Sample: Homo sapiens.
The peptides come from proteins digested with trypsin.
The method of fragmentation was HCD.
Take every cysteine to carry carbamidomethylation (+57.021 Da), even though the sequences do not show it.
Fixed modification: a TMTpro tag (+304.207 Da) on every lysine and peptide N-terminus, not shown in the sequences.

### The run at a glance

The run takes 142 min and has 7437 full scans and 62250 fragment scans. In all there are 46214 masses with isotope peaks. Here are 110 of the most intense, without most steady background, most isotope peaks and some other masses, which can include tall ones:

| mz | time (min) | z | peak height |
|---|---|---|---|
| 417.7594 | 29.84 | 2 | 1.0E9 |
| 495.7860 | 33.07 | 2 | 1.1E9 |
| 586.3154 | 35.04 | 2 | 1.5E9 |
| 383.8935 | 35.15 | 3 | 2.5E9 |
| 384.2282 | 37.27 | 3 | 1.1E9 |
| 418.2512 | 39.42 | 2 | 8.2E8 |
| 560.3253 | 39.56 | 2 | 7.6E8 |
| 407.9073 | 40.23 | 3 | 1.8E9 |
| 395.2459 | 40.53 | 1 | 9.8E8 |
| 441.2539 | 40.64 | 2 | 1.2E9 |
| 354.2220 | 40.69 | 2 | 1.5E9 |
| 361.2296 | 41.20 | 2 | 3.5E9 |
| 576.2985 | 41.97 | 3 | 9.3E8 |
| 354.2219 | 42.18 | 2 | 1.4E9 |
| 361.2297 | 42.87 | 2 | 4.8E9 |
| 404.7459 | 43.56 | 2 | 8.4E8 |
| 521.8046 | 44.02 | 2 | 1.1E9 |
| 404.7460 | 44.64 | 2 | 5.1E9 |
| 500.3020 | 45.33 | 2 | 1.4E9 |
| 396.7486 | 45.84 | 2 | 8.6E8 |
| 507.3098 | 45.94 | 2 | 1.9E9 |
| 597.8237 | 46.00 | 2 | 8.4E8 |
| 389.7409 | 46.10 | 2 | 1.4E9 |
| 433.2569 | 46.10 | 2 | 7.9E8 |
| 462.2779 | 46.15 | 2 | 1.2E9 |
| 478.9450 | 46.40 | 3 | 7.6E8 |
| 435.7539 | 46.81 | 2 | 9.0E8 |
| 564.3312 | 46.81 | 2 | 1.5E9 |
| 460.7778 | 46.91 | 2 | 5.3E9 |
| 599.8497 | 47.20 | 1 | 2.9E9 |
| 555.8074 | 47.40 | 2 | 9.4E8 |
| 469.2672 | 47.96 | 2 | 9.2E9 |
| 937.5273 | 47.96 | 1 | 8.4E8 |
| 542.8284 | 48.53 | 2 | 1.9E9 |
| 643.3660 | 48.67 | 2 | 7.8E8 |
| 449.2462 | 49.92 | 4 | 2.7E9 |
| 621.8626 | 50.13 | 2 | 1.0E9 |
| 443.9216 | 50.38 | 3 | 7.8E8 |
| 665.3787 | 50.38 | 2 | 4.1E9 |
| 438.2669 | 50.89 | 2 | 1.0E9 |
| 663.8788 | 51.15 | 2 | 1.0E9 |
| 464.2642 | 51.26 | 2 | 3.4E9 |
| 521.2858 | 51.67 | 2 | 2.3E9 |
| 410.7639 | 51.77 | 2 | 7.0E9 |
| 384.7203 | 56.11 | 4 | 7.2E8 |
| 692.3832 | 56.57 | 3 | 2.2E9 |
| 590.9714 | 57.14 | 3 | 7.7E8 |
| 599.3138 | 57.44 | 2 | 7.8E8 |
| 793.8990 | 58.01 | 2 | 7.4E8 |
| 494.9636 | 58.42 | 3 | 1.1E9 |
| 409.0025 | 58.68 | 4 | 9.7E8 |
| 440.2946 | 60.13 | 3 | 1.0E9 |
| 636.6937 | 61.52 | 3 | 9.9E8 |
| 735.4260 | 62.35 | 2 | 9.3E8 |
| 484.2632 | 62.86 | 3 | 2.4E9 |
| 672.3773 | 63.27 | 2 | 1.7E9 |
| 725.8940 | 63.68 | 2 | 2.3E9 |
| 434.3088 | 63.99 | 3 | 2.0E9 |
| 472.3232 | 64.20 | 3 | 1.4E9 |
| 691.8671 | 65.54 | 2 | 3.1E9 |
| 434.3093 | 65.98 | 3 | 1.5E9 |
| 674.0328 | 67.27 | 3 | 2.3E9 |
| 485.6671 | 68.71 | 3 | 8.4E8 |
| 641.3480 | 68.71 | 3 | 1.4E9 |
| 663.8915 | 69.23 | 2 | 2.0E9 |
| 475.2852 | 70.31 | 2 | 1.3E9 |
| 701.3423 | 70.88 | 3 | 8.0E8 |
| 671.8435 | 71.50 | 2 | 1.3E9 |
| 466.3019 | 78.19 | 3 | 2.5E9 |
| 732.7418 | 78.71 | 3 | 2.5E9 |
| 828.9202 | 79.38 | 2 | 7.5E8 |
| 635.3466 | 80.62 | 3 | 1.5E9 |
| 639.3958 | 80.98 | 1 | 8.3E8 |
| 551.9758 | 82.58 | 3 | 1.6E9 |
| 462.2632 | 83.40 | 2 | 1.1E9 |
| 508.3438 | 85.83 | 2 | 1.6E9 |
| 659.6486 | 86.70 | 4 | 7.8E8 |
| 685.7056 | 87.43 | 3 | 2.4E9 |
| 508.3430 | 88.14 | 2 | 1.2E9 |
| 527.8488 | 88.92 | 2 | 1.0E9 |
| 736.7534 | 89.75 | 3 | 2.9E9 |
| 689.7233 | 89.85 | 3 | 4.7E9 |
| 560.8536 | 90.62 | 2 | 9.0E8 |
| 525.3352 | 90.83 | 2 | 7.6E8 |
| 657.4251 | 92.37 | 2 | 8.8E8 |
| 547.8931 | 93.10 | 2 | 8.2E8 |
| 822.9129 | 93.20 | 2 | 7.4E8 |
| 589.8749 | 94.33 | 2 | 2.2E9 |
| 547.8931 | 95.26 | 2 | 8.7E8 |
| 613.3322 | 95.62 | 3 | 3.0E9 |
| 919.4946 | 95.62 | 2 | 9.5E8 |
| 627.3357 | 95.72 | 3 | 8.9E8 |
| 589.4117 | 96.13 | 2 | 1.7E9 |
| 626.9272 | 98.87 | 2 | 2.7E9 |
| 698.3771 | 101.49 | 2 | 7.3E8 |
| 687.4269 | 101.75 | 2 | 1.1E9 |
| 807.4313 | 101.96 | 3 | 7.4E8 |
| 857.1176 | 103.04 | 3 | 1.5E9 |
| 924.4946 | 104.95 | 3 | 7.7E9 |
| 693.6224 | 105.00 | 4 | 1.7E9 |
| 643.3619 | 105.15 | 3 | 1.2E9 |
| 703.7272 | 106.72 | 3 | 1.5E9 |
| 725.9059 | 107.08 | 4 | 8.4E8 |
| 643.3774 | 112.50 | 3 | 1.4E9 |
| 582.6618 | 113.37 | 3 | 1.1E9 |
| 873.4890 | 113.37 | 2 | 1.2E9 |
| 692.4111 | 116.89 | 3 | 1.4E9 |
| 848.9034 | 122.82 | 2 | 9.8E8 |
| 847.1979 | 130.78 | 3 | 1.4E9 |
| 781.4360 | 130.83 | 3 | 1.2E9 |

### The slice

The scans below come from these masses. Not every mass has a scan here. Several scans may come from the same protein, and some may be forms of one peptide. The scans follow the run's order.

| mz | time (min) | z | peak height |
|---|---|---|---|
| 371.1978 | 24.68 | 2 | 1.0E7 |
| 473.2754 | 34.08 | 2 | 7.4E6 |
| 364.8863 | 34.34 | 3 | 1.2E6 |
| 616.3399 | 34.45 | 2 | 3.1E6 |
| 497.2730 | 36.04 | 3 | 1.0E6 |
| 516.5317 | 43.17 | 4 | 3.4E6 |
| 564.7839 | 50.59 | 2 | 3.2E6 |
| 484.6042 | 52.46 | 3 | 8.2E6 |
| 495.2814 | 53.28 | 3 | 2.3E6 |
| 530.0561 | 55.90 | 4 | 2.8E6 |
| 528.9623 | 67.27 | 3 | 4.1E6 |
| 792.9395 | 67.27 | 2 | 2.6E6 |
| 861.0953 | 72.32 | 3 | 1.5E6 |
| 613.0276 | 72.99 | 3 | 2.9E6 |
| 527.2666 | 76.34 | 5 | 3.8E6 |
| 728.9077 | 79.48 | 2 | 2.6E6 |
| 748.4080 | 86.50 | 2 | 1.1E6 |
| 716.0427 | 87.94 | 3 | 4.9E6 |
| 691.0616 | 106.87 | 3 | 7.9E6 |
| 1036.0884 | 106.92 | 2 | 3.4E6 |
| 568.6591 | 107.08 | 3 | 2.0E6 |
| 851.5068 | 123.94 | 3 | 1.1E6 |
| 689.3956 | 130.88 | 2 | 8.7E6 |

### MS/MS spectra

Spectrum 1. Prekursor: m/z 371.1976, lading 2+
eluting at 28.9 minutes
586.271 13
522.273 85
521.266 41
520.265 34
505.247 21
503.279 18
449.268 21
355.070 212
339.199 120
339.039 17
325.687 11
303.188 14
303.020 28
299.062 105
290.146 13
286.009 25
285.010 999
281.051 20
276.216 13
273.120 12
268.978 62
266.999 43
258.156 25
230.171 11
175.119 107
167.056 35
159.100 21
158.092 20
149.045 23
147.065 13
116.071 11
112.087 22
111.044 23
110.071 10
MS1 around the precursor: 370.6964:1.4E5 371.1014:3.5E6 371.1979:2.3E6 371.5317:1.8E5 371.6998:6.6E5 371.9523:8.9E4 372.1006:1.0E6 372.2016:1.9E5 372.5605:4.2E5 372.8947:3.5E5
Candidate: none found

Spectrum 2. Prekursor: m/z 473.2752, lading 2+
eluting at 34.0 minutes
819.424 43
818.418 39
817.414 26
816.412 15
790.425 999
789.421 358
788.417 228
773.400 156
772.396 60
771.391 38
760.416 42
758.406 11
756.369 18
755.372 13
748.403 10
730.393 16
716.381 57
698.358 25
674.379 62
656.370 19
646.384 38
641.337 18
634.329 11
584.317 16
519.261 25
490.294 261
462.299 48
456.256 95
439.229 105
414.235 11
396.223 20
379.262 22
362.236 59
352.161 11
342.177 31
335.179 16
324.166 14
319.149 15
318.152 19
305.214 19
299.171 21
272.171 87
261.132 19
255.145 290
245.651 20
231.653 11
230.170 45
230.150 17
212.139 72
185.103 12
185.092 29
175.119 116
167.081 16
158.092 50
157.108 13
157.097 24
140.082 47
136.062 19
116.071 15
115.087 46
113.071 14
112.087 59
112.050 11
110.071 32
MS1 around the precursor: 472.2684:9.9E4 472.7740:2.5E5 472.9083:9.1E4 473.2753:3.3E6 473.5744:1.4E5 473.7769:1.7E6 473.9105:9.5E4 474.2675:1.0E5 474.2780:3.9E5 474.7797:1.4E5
Candidate: GAGPSPR
Match confidence: 0.90
Protein: A-kinase anchor protein 10, mitochondrial (AKAP10, O43572)
Assigned peaks: y_2-NH3 = 255.145, b_3 = 490.294, y_1 = 175.119, y_4-NH3 = 439.229, y_4 = 456.256, y_2 = 272.171, b_5 = 674.379, imm(R-NH3) = 112.087, b_1 = 362.236, y_1-NH3 = 158.092, a_3 = 462.299, a_5 = 646.384, y_3-NH3 = 342.177, b_5-H2O = 656.370, whole tag = 305.214, y_6 = 584.317, y_1-H2O = 157.108

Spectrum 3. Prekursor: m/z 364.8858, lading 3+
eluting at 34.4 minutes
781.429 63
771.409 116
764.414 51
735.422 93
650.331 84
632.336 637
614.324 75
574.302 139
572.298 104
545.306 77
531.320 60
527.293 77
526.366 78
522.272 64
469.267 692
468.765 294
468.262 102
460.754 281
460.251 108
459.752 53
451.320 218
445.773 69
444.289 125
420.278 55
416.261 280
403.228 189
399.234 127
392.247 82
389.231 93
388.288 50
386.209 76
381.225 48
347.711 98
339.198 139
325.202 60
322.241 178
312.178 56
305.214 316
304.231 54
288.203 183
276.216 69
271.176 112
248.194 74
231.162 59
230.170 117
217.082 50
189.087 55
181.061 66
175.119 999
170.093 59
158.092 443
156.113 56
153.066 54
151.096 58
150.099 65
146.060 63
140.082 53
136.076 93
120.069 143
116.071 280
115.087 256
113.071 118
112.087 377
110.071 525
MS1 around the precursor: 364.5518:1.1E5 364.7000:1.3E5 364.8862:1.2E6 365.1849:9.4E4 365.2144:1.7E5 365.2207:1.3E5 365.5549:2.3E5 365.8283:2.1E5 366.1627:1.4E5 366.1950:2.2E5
Candidate: SREGAIR
Match confidence: 0.85
Protein: Isoform 3 of F-box only protein 24 (FBXO24, O75426-3)
Assigned peaks: y_1 = 175.119, y_1-NH3 = 158.092, imm(R-NH3) = 112.087, whole tag = 305.214, y_4 = 416.261, b_5^2 = 403.228, y_2 = 288.203, b_3^2 = 339.198, y_4-NH3 = 399.234, y_2-NH3 = 271.176, b_1 = 392.247, y_5 = 545.306, y_5-H2O = 527.293, b_2-NH3 = 531.320

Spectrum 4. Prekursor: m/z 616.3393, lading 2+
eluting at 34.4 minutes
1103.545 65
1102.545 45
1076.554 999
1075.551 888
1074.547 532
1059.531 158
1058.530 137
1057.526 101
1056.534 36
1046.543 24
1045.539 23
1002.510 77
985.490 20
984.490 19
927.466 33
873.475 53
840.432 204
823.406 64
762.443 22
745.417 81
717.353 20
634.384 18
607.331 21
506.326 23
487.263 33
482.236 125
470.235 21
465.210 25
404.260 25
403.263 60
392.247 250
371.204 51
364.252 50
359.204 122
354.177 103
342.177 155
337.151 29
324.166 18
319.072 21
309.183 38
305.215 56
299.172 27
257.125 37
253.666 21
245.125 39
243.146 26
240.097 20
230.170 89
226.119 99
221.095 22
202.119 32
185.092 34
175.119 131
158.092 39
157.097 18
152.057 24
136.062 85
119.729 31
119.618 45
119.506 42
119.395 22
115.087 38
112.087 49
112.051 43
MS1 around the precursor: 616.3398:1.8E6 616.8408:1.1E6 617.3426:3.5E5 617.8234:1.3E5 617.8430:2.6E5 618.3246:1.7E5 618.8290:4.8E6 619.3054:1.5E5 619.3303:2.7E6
Candidate: SPQQQPSR
Match confidence: 0.95
Protein: Collagen alpha-2(XI) chain (COL11A2, P13942)
Assigned peaks: b_1 = 392.247, y_7 = 840.432, y_3-NH3 = 342.177, y_1 = 175.119, internal-PQQQ = 482.236, y_3 = 359.204, internal-PQQ = 354.177, b_4 = 745.417, y_7-NH3 = 823.406, whole tag = 305.215, b_5 = 873.475, a_1 = 364.252, imm(R-NH3) = 112.087, y_1-NH3 = 158.092, y_2-NH3 = 245.125, y_4 = 487.263, y_4-NH3 = 470.235, precursor-H2O^2 = 607.331

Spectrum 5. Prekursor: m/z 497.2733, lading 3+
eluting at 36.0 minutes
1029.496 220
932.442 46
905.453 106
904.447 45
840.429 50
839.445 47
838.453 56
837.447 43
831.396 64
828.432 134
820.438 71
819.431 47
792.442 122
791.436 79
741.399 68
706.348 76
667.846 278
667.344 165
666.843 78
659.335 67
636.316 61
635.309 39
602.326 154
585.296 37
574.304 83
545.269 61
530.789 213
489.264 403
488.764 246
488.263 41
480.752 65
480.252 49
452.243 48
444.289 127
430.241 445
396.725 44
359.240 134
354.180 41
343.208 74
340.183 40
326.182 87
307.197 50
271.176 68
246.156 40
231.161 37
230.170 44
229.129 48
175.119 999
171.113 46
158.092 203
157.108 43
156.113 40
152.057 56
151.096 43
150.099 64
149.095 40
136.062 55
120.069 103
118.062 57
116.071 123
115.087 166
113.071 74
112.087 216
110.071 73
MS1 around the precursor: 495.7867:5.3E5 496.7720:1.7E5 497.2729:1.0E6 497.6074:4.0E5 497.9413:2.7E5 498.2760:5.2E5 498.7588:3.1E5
Candidate: RPTGTQDSPAR
Match confidence: 0.99
Protein: Collagen alpha-2(XI) chain (COL11A2, P13942)
Assigned peaks: y_1 = 175.119, y_4 = 430.241, y_10 = 1029.496, imm(R-NH3) = 112.087, b_7^2 = 530.789, y_1-NH3 = 158.092, y_3-NH3 = 326.182, b_8^2 = 574.304, y_3 = 343.208, b_2-NH3^2 = 271.176, y_8 = 831.396, y_5 = 545.269, y_2-NH3 = 229.129, y_9 = 932.442, y_1-H2O = 157.108, y_2 = 246.156, b_1^2 = 231.161

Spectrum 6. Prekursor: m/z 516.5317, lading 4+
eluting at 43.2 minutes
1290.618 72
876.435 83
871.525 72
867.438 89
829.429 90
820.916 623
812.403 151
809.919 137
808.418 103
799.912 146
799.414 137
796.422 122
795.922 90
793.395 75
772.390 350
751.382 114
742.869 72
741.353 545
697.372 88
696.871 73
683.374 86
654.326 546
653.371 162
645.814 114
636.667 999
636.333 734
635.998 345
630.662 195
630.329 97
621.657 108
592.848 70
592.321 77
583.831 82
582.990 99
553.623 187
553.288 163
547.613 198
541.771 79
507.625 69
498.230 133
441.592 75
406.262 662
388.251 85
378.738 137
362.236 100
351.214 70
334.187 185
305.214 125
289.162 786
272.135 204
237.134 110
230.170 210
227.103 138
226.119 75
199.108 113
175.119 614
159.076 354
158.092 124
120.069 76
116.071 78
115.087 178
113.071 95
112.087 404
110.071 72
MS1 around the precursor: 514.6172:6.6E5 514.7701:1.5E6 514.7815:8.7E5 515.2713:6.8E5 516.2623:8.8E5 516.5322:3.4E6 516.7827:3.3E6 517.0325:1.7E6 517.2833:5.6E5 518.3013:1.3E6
Candidate: TPPRPQGQRPEPENR
Match confidence: 0.99
Protein: E3 ubiquitin-protein ligase RNF185 (RNF185, Q96GF1)
Assigned peaks: y_2 = 289.162, b_1 = 406.262, y_14-NH3^2 = 820.916, y_1 = 175.119, y_11^2 = 654.326, y_6 = 741.353, imm(R-NH3) = 112.087, y_13-NH3^2 = 772.390, y_2-NH3 = 272.135, y_14^3 M+1 = 553.623, y_14^3 = 553.288, b_9-NH3^2 = 653.371, internal-PE = 227.103, b_4^2 = 378.738, y_4-NH3 = 498.230, whole tag = 305.214, y_1-NH3 = 158.092, y_11-NH3^2 = 645.814, internal-PE-CO = 199.108, y_14^2 = 829.429, b_8^2 = 583.831, y_9^2 = 541.771, b_13^3 = 592.321, b_9^3 = 441.592, internal-PQ = 226.119, y_11-NH3 = 1290.618, internal-PPR = 351.214

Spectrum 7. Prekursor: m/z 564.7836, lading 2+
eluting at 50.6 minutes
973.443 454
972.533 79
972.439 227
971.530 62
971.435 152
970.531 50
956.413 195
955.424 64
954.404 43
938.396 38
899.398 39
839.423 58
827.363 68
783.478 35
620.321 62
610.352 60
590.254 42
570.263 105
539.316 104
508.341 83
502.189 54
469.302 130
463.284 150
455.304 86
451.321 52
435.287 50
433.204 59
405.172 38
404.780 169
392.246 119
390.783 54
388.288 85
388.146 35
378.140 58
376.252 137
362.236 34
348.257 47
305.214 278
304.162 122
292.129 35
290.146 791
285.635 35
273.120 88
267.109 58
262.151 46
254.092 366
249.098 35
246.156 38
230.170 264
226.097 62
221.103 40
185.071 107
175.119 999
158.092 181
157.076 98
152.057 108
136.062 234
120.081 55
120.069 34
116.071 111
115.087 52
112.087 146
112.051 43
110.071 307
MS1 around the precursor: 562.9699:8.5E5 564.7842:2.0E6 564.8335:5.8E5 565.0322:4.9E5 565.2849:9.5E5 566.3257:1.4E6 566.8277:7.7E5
Candidate: SFANDDR
Match confidence: 0.99
Protein: Spermatid perinuclear RNA-binding protein (STRBP, Q96SI9)
Assigned peaks: y_1 = 175.119, y_2 = 290.146, whole tag = 305.214, y_1-NH3 = 158.092, imm(R-NH3) = 112.087, b_1 = 392.246, b_2 = 539.316, y_2-NH3 = 273.120, b_3 = 610.352, b_5 = 839.423, imm(F) = 120.081, y_4-NH3 = 502.189, y_5 = 590.254, y_3 = 405.172, y_3-NH3 = 388.146

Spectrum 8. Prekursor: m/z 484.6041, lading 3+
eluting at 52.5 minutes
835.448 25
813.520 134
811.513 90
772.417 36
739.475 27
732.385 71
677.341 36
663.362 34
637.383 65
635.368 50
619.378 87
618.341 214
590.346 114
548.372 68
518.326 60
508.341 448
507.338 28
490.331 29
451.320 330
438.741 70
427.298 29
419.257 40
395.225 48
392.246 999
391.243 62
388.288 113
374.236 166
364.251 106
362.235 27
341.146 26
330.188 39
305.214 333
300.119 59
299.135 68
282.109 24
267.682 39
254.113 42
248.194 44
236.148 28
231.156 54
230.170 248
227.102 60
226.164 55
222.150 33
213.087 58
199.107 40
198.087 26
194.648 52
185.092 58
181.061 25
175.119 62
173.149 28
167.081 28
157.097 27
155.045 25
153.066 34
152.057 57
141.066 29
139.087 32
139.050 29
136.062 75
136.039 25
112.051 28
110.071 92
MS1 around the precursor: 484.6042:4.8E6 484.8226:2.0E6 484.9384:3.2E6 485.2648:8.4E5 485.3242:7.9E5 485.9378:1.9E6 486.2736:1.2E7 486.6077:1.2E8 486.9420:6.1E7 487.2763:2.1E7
Candidate: GPTGDDGPK
Match confidence: 0.90
Protein: Collagen alpha-2(XI) chain (COL11A2, P13942)
Assigned peaks: whole tag = 305.214, y_1 = 451.320, b_5 = 732.385, y_2 = 548.372, y_1^2 = 226.164, b_1 = 362.235, y_5 = 835.448

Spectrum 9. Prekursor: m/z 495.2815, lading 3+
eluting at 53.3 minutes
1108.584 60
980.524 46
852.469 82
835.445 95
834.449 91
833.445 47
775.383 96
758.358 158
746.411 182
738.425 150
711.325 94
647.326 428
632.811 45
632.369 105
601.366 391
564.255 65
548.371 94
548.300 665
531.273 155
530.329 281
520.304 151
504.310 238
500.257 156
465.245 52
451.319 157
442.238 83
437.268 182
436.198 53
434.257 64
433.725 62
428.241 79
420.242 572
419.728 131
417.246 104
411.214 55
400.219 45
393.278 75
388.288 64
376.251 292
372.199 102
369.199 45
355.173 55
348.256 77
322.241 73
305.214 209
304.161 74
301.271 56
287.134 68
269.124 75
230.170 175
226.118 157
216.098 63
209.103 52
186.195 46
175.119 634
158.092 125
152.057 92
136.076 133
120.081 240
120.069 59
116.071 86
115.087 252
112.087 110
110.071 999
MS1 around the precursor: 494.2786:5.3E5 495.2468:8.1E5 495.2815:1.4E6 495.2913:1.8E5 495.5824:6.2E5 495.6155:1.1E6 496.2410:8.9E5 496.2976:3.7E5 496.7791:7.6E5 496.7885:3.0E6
Candidate: AQQNHALLER
Match confidence: 0.99
Protein: DNA-directed RNA polymerase III subunit RPC5 (POLR3E, Q9NVU0)
Assigned peaks: imm(H) = 110.071, y_1 = 175.119, y_5 = 601.366, b_1 = 376.251, y_4 = 530.329, b_2 = 504.310, whole tag = 305.214, b_4 = 746.411, y_6 = 738.425, y_1-NH3 = 158.092, imm(R-NH3) = 112.087, b_3 = 632.369, y_3 = 417.246, y_7-NH3 = 835.445, b_5^2 = 442.238, y_7 = 852.469, a_1 = 348.256, y_2 = 304.161, y_2-NH3 = 287.134, b_5-NH3^2 = 433.725, y_9 = 1108.584, internal-HA = 209.103, y_8 = 980.524, y_3-NH3 = 400.219

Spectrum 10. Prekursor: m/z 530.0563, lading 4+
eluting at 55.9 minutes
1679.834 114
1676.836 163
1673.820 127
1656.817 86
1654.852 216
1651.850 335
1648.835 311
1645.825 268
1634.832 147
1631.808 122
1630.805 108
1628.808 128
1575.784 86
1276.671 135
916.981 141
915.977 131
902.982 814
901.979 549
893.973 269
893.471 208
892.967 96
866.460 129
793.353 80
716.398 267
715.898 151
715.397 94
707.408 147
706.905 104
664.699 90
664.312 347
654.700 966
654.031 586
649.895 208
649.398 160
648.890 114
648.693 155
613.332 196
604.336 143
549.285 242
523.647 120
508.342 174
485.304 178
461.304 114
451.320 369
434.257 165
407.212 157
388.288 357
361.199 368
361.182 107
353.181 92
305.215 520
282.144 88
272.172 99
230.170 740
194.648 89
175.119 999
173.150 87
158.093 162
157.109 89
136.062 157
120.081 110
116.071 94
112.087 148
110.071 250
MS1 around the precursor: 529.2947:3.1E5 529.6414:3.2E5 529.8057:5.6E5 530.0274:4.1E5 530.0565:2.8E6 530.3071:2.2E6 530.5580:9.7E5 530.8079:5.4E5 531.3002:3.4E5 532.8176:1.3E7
Candidate: EDDEKVKGER
Match confidence: 0.95
Protein: Leiomodin-1 (LMOD1, P29536)
Assigned peaks: y_1 = 175.119, whole tag = 305.215, b_3 = 664.312, b_2 = 549.285, b_5^2 = 613.332, y_7^3 = 485.304, b_1 = 434.257, y_1-NH3 = 158.093, imm(R-NH3) = 112.087, y_8^3 = 523.647, y_3 = 361.182, y_1-H2O = 157.109, b_4 = 793.353

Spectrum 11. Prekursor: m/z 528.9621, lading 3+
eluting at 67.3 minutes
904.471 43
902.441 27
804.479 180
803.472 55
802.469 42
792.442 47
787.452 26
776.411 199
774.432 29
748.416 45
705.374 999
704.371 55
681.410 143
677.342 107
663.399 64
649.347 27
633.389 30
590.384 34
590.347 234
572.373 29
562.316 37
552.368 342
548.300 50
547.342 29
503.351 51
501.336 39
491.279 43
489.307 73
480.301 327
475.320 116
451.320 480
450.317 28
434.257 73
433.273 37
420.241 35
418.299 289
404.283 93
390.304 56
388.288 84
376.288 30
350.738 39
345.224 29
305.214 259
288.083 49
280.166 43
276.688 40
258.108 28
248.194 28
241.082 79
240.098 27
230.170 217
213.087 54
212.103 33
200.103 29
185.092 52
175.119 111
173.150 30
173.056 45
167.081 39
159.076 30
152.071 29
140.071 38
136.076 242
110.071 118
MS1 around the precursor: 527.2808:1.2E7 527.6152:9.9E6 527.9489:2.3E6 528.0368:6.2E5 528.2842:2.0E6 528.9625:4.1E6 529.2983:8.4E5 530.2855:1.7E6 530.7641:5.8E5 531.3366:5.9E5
Candidate: LGDDAQETK
Match confidence: 0.99
Protein: SEC14 domain and spectrin repeat-containing protein 1 (SESTD1, Q86VW0)
Assigned peaks: b_4 = 705.374, y_1 = 451.320, y_2 = 552.368, b_1 = 418.299, whole tag = 305.214, b_3 = 590.347, b_5 = 776.411, y_3 = 681.410, b_2 = 475.320, y_3-H2O = 663.399, a_1 = 390.304, internal-GDD = 288.083, y_4-NH3 = 792.442, a_5 = 748.416, internal-GD = 173.056, b_6 = 904.471, y_2^2 = 276.688, internal-AQ = 200.103, internal-QE = 258.108, internal-QE-H2O = 240.098

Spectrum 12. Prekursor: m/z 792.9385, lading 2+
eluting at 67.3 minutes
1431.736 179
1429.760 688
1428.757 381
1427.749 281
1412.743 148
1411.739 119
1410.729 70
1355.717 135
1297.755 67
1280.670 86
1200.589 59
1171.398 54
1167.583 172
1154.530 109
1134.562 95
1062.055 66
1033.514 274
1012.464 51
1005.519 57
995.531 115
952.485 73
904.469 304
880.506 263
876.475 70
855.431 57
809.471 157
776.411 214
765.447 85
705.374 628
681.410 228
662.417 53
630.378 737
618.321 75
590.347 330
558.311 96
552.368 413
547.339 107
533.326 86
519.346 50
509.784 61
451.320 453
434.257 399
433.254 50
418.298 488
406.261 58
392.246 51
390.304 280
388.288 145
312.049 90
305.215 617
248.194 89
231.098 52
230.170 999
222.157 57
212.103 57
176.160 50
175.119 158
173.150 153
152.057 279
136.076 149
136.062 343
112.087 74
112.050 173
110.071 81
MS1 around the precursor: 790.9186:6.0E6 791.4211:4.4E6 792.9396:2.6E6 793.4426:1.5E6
Same neutral mass as scan 11, in a different charge state and at about the same time. Shared peaks include scan 11's b_1, b_3, b_4, b_5, b_6, y_1, y_2 and y_3.
Candidate: LGDDAQETK
Match confidence: 0.99
Protein: SEC14 domain and spectrin repeat-containing protein 1 (SESTD1, Q86VW0)
Assigned peaks: b_4 = 705.374, whole tag = 305.215, b_1 = 418.298, y_1 = 451.320, y_2 = 552.368, b_3 = 590.347, b_6 = 904.469, a_1 = 390.304, b_7 = 1033.514, y_5 = 880.506, y_3 = 681.410, b_5 = 776.411, y_8 = 1167.583, y_4 = 809.471, y_6 = 995.531, b_8 = 1134.562, a_6 = 876.475, a_7 = 1005.519

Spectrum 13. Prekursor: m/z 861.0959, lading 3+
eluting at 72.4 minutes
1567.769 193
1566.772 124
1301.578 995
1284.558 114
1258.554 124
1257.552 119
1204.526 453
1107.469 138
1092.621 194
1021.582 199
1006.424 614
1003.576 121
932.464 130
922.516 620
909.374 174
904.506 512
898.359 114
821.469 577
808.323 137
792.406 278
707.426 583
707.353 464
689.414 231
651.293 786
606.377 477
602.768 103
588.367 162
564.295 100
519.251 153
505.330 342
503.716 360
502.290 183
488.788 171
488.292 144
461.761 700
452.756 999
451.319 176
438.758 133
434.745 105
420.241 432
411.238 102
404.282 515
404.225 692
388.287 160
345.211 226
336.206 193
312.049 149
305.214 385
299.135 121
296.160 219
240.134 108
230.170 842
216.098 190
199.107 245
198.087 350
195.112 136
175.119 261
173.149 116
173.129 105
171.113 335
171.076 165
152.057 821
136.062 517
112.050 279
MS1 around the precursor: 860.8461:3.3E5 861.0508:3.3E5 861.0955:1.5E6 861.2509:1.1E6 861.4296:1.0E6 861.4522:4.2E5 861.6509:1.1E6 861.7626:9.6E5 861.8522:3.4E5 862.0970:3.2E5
Candidate: VTTTNTVASTPPTPTCEDAASR
Match confidence: 0.99
Protein: DDB1- and CUL4-associated factor 5 (DCAF5, Q96JK2)
Assigned peaks: y_12 = 1301.578, y_12^2 = 651.293, y_4 = 404.225, b_6 = 922.516, y_9 = 1006.424, b_4 = 707.426, b_5 = 821.469, b_1 = 404.282, b_6-H2O = 904.506, b_3 = 606.377, y_11 = 1204.526, whole tag = 305.214, y_9^2 = 503.716, internal-TN-H2O = 198.087, b_2 = 505.330, internal-VA = 171.113, y_1 = 175.119, internal-TP = 199.107, b_4-H2O = 689.414, internal-TPP = 296.160, b_7 = 1021.582, b_8 = 1092.621, internal-TN = 216.098, y_8 = 909.374, b_3-H2O = 588.367, y_5 = 519.251, y_10 = 1107.469, y_7 = 808.323, internal-PP = 195.112, b_7-H2O = 1003.576, y_12-NH3 = 1284.558, y_11^2 = 602.768

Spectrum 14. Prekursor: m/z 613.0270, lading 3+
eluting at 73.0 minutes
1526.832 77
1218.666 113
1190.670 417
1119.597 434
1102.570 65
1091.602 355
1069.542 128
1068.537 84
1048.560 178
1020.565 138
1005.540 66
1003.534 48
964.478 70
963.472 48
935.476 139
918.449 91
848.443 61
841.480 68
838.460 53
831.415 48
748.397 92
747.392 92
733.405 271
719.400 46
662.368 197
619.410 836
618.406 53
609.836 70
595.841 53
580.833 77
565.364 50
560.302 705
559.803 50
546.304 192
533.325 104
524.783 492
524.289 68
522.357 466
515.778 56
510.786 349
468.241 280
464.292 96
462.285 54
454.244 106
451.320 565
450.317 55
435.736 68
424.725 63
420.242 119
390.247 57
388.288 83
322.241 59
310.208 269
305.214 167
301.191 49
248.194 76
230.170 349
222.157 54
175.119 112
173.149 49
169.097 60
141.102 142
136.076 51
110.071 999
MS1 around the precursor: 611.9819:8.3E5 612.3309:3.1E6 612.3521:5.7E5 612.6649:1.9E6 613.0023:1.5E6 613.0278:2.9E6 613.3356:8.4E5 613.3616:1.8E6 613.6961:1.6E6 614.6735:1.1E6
Candidate: REEESLAVPAK
Match confidence: 0.99
Protein: Uncharacterized protein C19orf47 (C19orf47, Q8N9M1)
Assigned peaks: y_3 = 619.410, b_7^2 = 560.302, y_1 = 451.320, b_6^2 = 524.783, y_2 = 522.357, b_7 = 1119.597, a_8 = 1190.670, a_7 = 1091.602, b_5^2 = 468.241, y_3^2 = 310.208, b_6 = 1048.560, whole tag = 305.214, internal-PA-CO = 141.102, b_5 = 935.476, a_6 = 1020.565, b_8 = 1218.666, b_5-NH3 = 918.449, b_8^2 = 609.836, b_7-NH3 = 1102.570, b_4^2 = 424.725, b_4 = 848.443, internal-PA = 169.097, b_6-H2O^2 = 515.778, b_4-NH3 = 831.415, b_3 = 719.400

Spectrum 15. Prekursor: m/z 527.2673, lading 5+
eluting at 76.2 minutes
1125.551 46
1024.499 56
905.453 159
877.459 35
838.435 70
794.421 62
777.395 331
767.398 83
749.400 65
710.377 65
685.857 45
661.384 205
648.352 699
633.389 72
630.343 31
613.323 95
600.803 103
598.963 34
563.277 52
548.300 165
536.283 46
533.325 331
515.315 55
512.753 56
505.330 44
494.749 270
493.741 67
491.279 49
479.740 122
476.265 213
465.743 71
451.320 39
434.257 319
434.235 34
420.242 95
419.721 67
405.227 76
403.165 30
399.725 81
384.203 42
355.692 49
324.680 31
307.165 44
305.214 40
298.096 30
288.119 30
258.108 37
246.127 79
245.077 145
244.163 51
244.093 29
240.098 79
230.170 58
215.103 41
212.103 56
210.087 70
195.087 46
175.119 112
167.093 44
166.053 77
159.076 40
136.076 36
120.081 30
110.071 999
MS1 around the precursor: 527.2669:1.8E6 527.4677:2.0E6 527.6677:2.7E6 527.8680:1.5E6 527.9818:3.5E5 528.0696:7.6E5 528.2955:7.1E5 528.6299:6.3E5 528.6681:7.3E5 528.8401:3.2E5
Candidate: DAGLHCLELGHTGEAGPHAMVR
Match confidence: 0.99
Protein: Phosphoribosylformylglycinamidine synthase (PFAS, O15067)
Assigned peaks: imm(H) = 110.071, y_4 = 476.265, b_4 = 661.384, b_3 = 548.300, b_6^2 = 479.740, y_1 = 175.119, b_8^2 = 600.803, b_1 = 420.242, y_5 = 613.323, y_7 = 767.398, b_5^2 = 399.725, internal-GEA-H2O = 240.098, y_3 = 405.227, a_4 = 633.389, y_8 = 838.435, y_8^2 = 419.721, y_6 = 710.377, y_10^2 = 512.753, y_10 = 1024.499, y_11^2 = 563.277, y_6^2 = 355.692, b_2 = 491.279, internal-GH = 195.087, b_7^2 = 536.283, y_11 = 1125.551, b_10^2 = 685.857, internal-GH-CO = 167.093, y_5^2 = 307.165, y_7^2 = 384.203, whole tag = 305.214, internal-TG = 159.076, internal-GEA = 258.108, b_14^3 = 598.963, internal-HC = 298.096, internal-CLE = 403.165, internal-TGE = 288.119

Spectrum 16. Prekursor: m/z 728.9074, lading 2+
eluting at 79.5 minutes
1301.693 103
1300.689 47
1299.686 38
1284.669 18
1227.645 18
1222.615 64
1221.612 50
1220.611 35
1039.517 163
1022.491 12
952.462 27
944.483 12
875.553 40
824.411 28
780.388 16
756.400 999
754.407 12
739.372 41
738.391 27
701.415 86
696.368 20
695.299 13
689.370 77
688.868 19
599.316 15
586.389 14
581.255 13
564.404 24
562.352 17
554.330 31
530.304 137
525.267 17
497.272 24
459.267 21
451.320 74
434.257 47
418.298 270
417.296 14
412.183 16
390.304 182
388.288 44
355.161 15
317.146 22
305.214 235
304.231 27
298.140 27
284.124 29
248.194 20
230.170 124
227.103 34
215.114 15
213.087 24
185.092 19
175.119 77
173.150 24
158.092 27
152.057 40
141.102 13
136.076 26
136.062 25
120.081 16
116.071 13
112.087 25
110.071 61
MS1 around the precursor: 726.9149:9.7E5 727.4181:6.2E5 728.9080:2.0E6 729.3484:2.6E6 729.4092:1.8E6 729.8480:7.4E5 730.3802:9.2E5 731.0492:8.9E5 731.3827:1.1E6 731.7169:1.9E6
Candidate: IPADPEAGGIGR
Match confidence: 0.99
Protein: DDB1- and CUL4-associated factor 5 (DCAF5, Q96JK2)
Assigned peaks: y_8 = 756.400, b_1 = 418.298, whole tag = 305.214, a_1 = 390.304, y_11 = 1039.517, y_6 = 530.304, b_4 = 701.415, y_1 = 175.119, y_8-NH3 = 739.372, internal-PE = 227.103, internal-PAD = 284.124, internal-PEA = 298.140, y_1-NH3 = 158.092, y_8-H2O = 738.391, imm(R-NH3) = 112.087, internal-DP = 213.087, y_5 = 459.267, internal-DP-CO = 185.092, internal-PEAGGI = 525.267, internal-PEAGG = 412.183, y_2-NH3 = 215.114, internal-PEAG = 355.161, b_3 = 586.389, internal-PADPEA = 581.255, y_11-NH3 = 1022.491

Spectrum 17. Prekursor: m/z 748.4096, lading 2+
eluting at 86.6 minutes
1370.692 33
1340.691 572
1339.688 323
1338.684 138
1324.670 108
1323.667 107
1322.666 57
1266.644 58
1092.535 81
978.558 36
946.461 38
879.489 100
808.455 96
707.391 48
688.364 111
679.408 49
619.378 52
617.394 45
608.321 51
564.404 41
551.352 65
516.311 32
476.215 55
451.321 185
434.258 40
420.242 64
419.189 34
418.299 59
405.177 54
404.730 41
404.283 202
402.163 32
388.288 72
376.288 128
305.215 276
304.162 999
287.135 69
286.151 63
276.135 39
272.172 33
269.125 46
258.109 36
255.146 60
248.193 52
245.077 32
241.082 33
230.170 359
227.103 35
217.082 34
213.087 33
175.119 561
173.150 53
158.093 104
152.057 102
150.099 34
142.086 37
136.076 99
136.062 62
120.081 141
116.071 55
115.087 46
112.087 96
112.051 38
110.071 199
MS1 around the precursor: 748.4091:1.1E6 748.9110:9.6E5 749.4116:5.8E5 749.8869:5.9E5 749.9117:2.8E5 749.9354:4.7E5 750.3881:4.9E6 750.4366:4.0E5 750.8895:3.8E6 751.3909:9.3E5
Candidate: VFQEAVVDER
Match confidence: 0.99
Protein: Nonsense-mediated mRNA decay factor SMG7 (SMG7, Q92540)
Assigned peaks: y_2 = 304.162, y_1 = 175.119, whole tag = 305.215, b_1 = 404.283, imm(F) = 120.081, a_1 = 376.288, y_6 = 688.364, y_1-NH3 = 158.093, b_5 = 879.489, b_4 = 808.455, imm(R-NH3) = 112.087, y_9 = 1092.535, y_2-NH3 = 287.135, b_2 = 551.352, y_2-H2O = 286.151, internal-FQEA = 476.215, internal-FQE = 405.177, b_3 = 679.408, internal-FQ = 276.135, internal-QE = 258.109, b_6 = 978.558, y_3 = 419.189, internal-DE-CO = 217.082, y_3-NH3 = 402.163, internal-DE = 245.077

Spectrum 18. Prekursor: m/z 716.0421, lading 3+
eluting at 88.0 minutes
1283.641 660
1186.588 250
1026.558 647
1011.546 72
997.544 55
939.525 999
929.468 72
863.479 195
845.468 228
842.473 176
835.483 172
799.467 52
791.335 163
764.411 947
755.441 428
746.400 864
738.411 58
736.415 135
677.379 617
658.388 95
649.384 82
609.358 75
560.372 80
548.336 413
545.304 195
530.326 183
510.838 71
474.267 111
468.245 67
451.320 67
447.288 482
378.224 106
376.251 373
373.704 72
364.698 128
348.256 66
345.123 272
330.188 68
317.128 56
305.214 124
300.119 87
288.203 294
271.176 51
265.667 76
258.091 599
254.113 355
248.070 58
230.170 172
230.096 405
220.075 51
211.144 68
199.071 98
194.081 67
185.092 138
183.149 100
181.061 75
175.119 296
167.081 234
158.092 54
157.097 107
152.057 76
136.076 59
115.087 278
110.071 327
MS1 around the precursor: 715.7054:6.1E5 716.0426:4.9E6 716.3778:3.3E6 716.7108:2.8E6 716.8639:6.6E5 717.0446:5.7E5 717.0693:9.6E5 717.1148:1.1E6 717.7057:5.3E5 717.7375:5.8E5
Candidate: AATESVPCSPSPLAGEIR
Match confidence: 0.99
Protein: Uncharacterized protein C19orf47 (C19orf47, Q8N9M1)
Assigned peaks: y_9 = 939.525, b_5 = 764.411, b_5-H2O = 746.400, y_12 = 1283.641, y_10 = 1026.558, b_4 = 677.379, internal-PC = 258.091, b_2 = 447.288, y_7 = 755.441, b_3 = 548.336, internal-PC-CO = 230.096, b_1 = 376.251, y_1 = 175.119, y_2 = 288.203, internal-PCS = 345.123, y_11 = 1186.588, internal-SP-H2O = 167.081, b_6-H2O = 845.468, b_6 = 863.479, y_5 = 545.304, b_3-H2O = 530.326, y_8 = 842.473, a_6 = 835.483, internal-SP = 185.092, a_5 = 736.415, whole tag = 305.214, y_4 = 474.267, internal-SP-CO = 157.097, y_7^2 = 378.224, internal-PL-CO = 183.149, y_6 = 658.388, a_4 = 649.384, internal-PL = 211.144, internal-PLAGE = 468.245, a_1 = 348.256, internal-CS = 248.070, y_7-NH3 = 738.411, y_1-NH3 = 158.092, internal-CS-CO = 220.075, y_2-NH3 = 271.176

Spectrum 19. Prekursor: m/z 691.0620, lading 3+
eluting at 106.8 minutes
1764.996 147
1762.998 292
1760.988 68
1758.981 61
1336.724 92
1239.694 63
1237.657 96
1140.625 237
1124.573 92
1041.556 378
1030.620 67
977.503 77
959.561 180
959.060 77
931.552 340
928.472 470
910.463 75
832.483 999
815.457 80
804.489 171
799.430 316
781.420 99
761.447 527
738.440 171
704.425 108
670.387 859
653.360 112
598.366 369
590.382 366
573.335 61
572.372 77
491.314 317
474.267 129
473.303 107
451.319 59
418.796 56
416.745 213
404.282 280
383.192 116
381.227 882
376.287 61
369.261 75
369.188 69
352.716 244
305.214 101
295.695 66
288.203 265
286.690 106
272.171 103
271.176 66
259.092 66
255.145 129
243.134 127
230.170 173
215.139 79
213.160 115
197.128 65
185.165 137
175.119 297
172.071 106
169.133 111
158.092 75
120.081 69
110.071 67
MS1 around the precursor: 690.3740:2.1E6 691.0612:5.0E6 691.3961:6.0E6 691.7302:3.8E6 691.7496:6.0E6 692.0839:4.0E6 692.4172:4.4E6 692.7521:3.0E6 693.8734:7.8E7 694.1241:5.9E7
Candidate: VSVNGAVVLEEPVGELR
Match confidence: 0.99
Protein: Phosphoribosylformylglycinamidine synthase (PFAS, O15067)
Assigned peaks: b_6 = 832.483, y_6 = 670.387, b_5 = 761.447, y_8 = 928.472, y_9 = 1041.556, b_3 = 590.382, b_7 = 931.552, b_2 = 491.314, y_7 = 799.430, y_1 = 175.119, b_1 = 404.282, y_2 = 288.203, y_10 = 1140.625, a_6 = 804.489, internal-VL-CO = 185.165, y_4 = 474.267, internal-LE = 243.134, internal-EPVG = 383.192, internal-VL = 213.160, y_6-NH3 = 653.360, internal-PV-CO = 169.133, b_4 = 704.425, b_2-H2O = 473.303, internal-NG = 172.071, whole tag = 305.214, y_7-H2O = 781.420, b_6-NH3 = 815.457, internal-LE-CO = 215.139, b_3-H2O = 572.372, y_8-H2O = 910.463, y_1-NH3 = 158.092, b_8 = 1030.620, internal-EE = 259.092, y_2-NH3 = 271.176, internal-PV = 197.128, y_11 = 1239.694, a_1 = 376.287, y_5 = 573.335
Another precursor seems to contribute: KVLFYTDLVNPR/3 at m/z 691.75, with y_2 = 272.171, y_5 = 598.366, y_8 = 977.503, y_9 = 1124.573, y_10 = 1237.657, y_11 = 1336.724

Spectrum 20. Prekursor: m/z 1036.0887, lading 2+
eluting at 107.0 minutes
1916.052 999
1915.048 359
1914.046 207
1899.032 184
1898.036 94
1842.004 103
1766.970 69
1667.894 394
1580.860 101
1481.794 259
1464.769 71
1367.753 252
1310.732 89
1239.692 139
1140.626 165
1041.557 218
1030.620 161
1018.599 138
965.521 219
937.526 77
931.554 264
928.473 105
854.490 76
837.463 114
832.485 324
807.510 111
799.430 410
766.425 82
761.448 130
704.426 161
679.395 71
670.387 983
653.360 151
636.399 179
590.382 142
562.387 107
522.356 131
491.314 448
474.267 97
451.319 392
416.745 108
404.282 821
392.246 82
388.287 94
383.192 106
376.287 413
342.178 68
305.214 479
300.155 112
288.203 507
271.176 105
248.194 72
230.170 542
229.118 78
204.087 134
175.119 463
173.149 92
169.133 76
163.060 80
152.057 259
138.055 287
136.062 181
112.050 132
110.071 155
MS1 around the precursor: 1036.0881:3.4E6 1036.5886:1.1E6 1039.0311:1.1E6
Same neutral mass as scan 19, in a different charge state and at about the same time. The peaks in common include scan 19's y_2, y_4, y_6, y_7, y_8, y_9, y_10 and y_11.
Candidate: VSVNGAVVLEEPVGELR
Match confidence: 0.99
Protein: Phosphoribosylformylglycinamidine synthase (PFAS, O15067)
Assigned peaks: y_6 = 670.387, b_1 = 404.282, y_2 = 288.203, whole tag = 305.214, y_1 = 175.119, b_2 = 491.314, a_1 = 376.287, y_7 = 799.430, y_16 = 1667.894, b_6 = 832.485, b_7 = 931.554, y_14 = 1481.794, y_13 = 1367.753, y_9 = 1041.557, y_10 = 1140.626, b_4 = 704.426, b_8 = 1030.620, y_6-NH3 = 653.360, b_3 = 590.382, y_11 = 1239.692, b_5 = 761.448, internal-GEL = 300.155, a_3 = 562.387, internal-EPVG = 383.192, y_2-NH3 = 271.176, y_8 = 928.473, y_15 = 1580.860, y_4 = 474.267, y_12 = 1310.732, y_14-NH3 = 1464.769, internal-VNGA = 342.178

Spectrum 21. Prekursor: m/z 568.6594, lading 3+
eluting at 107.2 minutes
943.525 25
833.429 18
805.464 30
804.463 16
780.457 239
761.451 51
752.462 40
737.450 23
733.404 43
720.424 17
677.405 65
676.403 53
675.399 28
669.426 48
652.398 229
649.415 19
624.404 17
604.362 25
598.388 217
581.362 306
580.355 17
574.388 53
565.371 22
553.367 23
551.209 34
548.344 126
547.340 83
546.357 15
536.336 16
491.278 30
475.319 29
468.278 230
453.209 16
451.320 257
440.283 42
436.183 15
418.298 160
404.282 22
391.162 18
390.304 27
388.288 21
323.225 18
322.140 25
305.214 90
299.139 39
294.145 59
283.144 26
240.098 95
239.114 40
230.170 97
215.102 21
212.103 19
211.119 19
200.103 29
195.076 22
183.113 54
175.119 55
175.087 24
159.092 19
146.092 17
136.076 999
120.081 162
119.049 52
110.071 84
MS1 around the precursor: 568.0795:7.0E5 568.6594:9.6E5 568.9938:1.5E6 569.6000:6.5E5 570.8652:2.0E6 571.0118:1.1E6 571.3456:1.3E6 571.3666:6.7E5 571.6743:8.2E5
Candidate: YLAQYYFK
Match confidence: 0.99
Protein: Cell division cycle protein 23 homolog (CDC23, Q9UJX2)
Assigned peaks: imm(Y) = 136.076, b_2 = 581.362, y_1 = 451.320, b_4 = 780.457, b_1 = 468.278, b_3 = 652.398, y_2 = 598.388, imm(F) = 120.081, whole tag = 305.214, y_3 = 761.451, a_1 = 440.283, a_4 = 752.462, internal-AQ = 200.103, b_5 = 943.525, a_2 = 553.367, a_3 = 624.404

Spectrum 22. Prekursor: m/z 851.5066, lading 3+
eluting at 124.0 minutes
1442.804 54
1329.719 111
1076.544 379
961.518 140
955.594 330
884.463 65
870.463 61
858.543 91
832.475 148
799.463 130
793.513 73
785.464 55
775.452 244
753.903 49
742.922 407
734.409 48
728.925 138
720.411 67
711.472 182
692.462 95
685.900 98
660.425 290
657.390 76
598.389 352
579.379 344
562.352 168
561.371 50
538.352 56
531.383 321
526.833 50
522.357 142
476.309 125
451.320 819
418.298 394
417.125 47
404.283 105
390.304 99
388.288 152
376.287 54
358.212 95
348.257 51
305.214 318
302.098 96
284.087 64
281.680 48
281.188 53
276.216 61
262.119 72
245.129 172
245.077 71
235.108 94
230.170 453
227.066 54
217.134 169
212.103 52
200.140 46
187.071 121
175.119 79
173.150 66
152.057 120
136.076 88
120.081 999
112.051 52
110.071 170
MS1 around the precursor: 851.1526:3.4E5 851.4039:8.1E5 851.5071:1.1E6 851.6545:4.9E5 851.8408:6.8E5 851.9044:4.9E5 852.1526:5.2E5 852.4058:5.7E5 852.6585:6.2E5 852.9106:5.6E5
Candidate: VKDTFNGNLPFLFK
Match confidence: 0.99
Protein: Mannose-6-phosphate isomerase (MPI, P34949)
Assigned peaks: imm(F) = 120.081, y_1 = 451.320, b_8^2 = 742.922, y_2 = 598.389, y_5 = 955.594, whole tag = 305.214, y_3 = 711.472, b_9^2 = 799.463, b_3^2 = 476.309, b_1 = 404.283, b_7^2 = 685.900, internal-LPF = 358.212, y_4 = 858.543, b_6^2 = 657.390, a_1 = 376.287, b_4^2 = 526.833, b_8-NH3^2 = 734.409

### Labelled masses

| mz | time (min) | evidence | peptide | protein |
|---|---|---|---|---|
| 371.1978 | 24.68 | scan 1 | unknown | - |
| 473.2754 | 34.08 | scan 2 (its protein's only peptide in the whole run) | GAGPSPR | AKAP10 (rests on one peptide) |
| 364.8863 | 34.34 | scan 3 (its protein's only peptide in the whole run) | SREGAIR | FBXO24 (rests on one peptide) |
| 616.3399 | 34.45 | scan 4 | SPQQQPSR | COL11A2 |
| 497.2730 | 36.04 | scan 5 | RPTGTQDSPAR | COL11A2 |
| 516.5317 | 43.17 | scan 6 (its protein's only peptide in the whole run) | TPPRPQGQRPEPENR | RNF185 (rests on one peptide) |
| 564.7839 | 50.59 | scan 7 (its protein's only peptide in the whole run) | SFANDDR | STRBP (rests on one peptide) |
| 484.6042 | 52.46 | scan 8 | GPTGDDGPK | COL11A2 |
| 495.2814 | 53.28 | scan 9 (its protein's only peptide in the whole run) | AQQNHALLER | POLR3E (rests on one peptide) |
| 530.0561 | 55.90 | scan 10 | EDDEKVKGER | LMOD1 |
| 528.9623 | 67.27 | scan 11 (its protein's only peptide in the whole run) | LGDDAQETK | SESTD1 (rests on one peptide) |
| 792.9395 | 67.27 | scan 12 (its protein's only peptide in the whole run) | LGDDAQETK | SESTD1 (rests on one peptide) |
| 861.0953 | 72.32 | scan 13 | VTTTNTVASTPPTPTCEDAASR | DCAF5 |
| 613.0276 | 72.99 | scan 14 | REEESLAVPAK | C19orf47 |
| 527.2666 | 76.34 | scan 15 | DAGLHCLELGHTGEAGPHAMVR | PFAS |
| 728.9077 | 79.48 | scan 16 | IPADPEAGGIGR | DCAF5 |
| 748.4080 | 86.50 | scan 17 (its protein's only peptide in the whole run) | VFQEAVVDER | SMG7 (rests on one peptide) |
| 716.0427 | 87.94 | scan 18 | AATESVPCSPSPLAGEIR | C19orf47 |
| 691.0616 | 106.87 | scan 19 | VSVNGAVVLEEPVGELR | PFAS |
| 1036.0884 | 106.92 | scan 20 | VSVNGAVVLEEPVGELR | PFAS |
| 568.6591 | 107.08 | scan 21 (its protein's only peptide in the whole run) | YLAQYYFK | CDC23 (rests on one peptide) |
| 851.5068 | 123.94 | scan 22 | VKDTFNGNLPFLFK | MPI |
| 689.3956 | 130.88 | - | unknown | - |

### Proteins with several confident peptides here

- Scans 4, 5 and 8: 3 peptides of Collagen alpha-2(XI) chain (COL11A2, P13942). These scans cover residues 247-254, 1255-1263 and 1559-1569 of its 1736 residues.
- Scans 13 and 16: 2 peptides of DDB1- and CUL4-associated factor 5 (DCAF5, Q96JK2). These scans cover residues 309-320 and 488-509 of its 942 residues.
- Scans 14 and 18: 2 peptides of Uncharacterized protein C19orf47 (C19orf47, Q8N9M1). These scans cover residues 116-133 and 189-199 of its 422 residues.
- Scans 15, 19 and 20: 2 peptides of Phosphoribosylformylglycinamidine synthase (PFAS, O15067). These scans cover residues 970-1008 of its 1338 residues.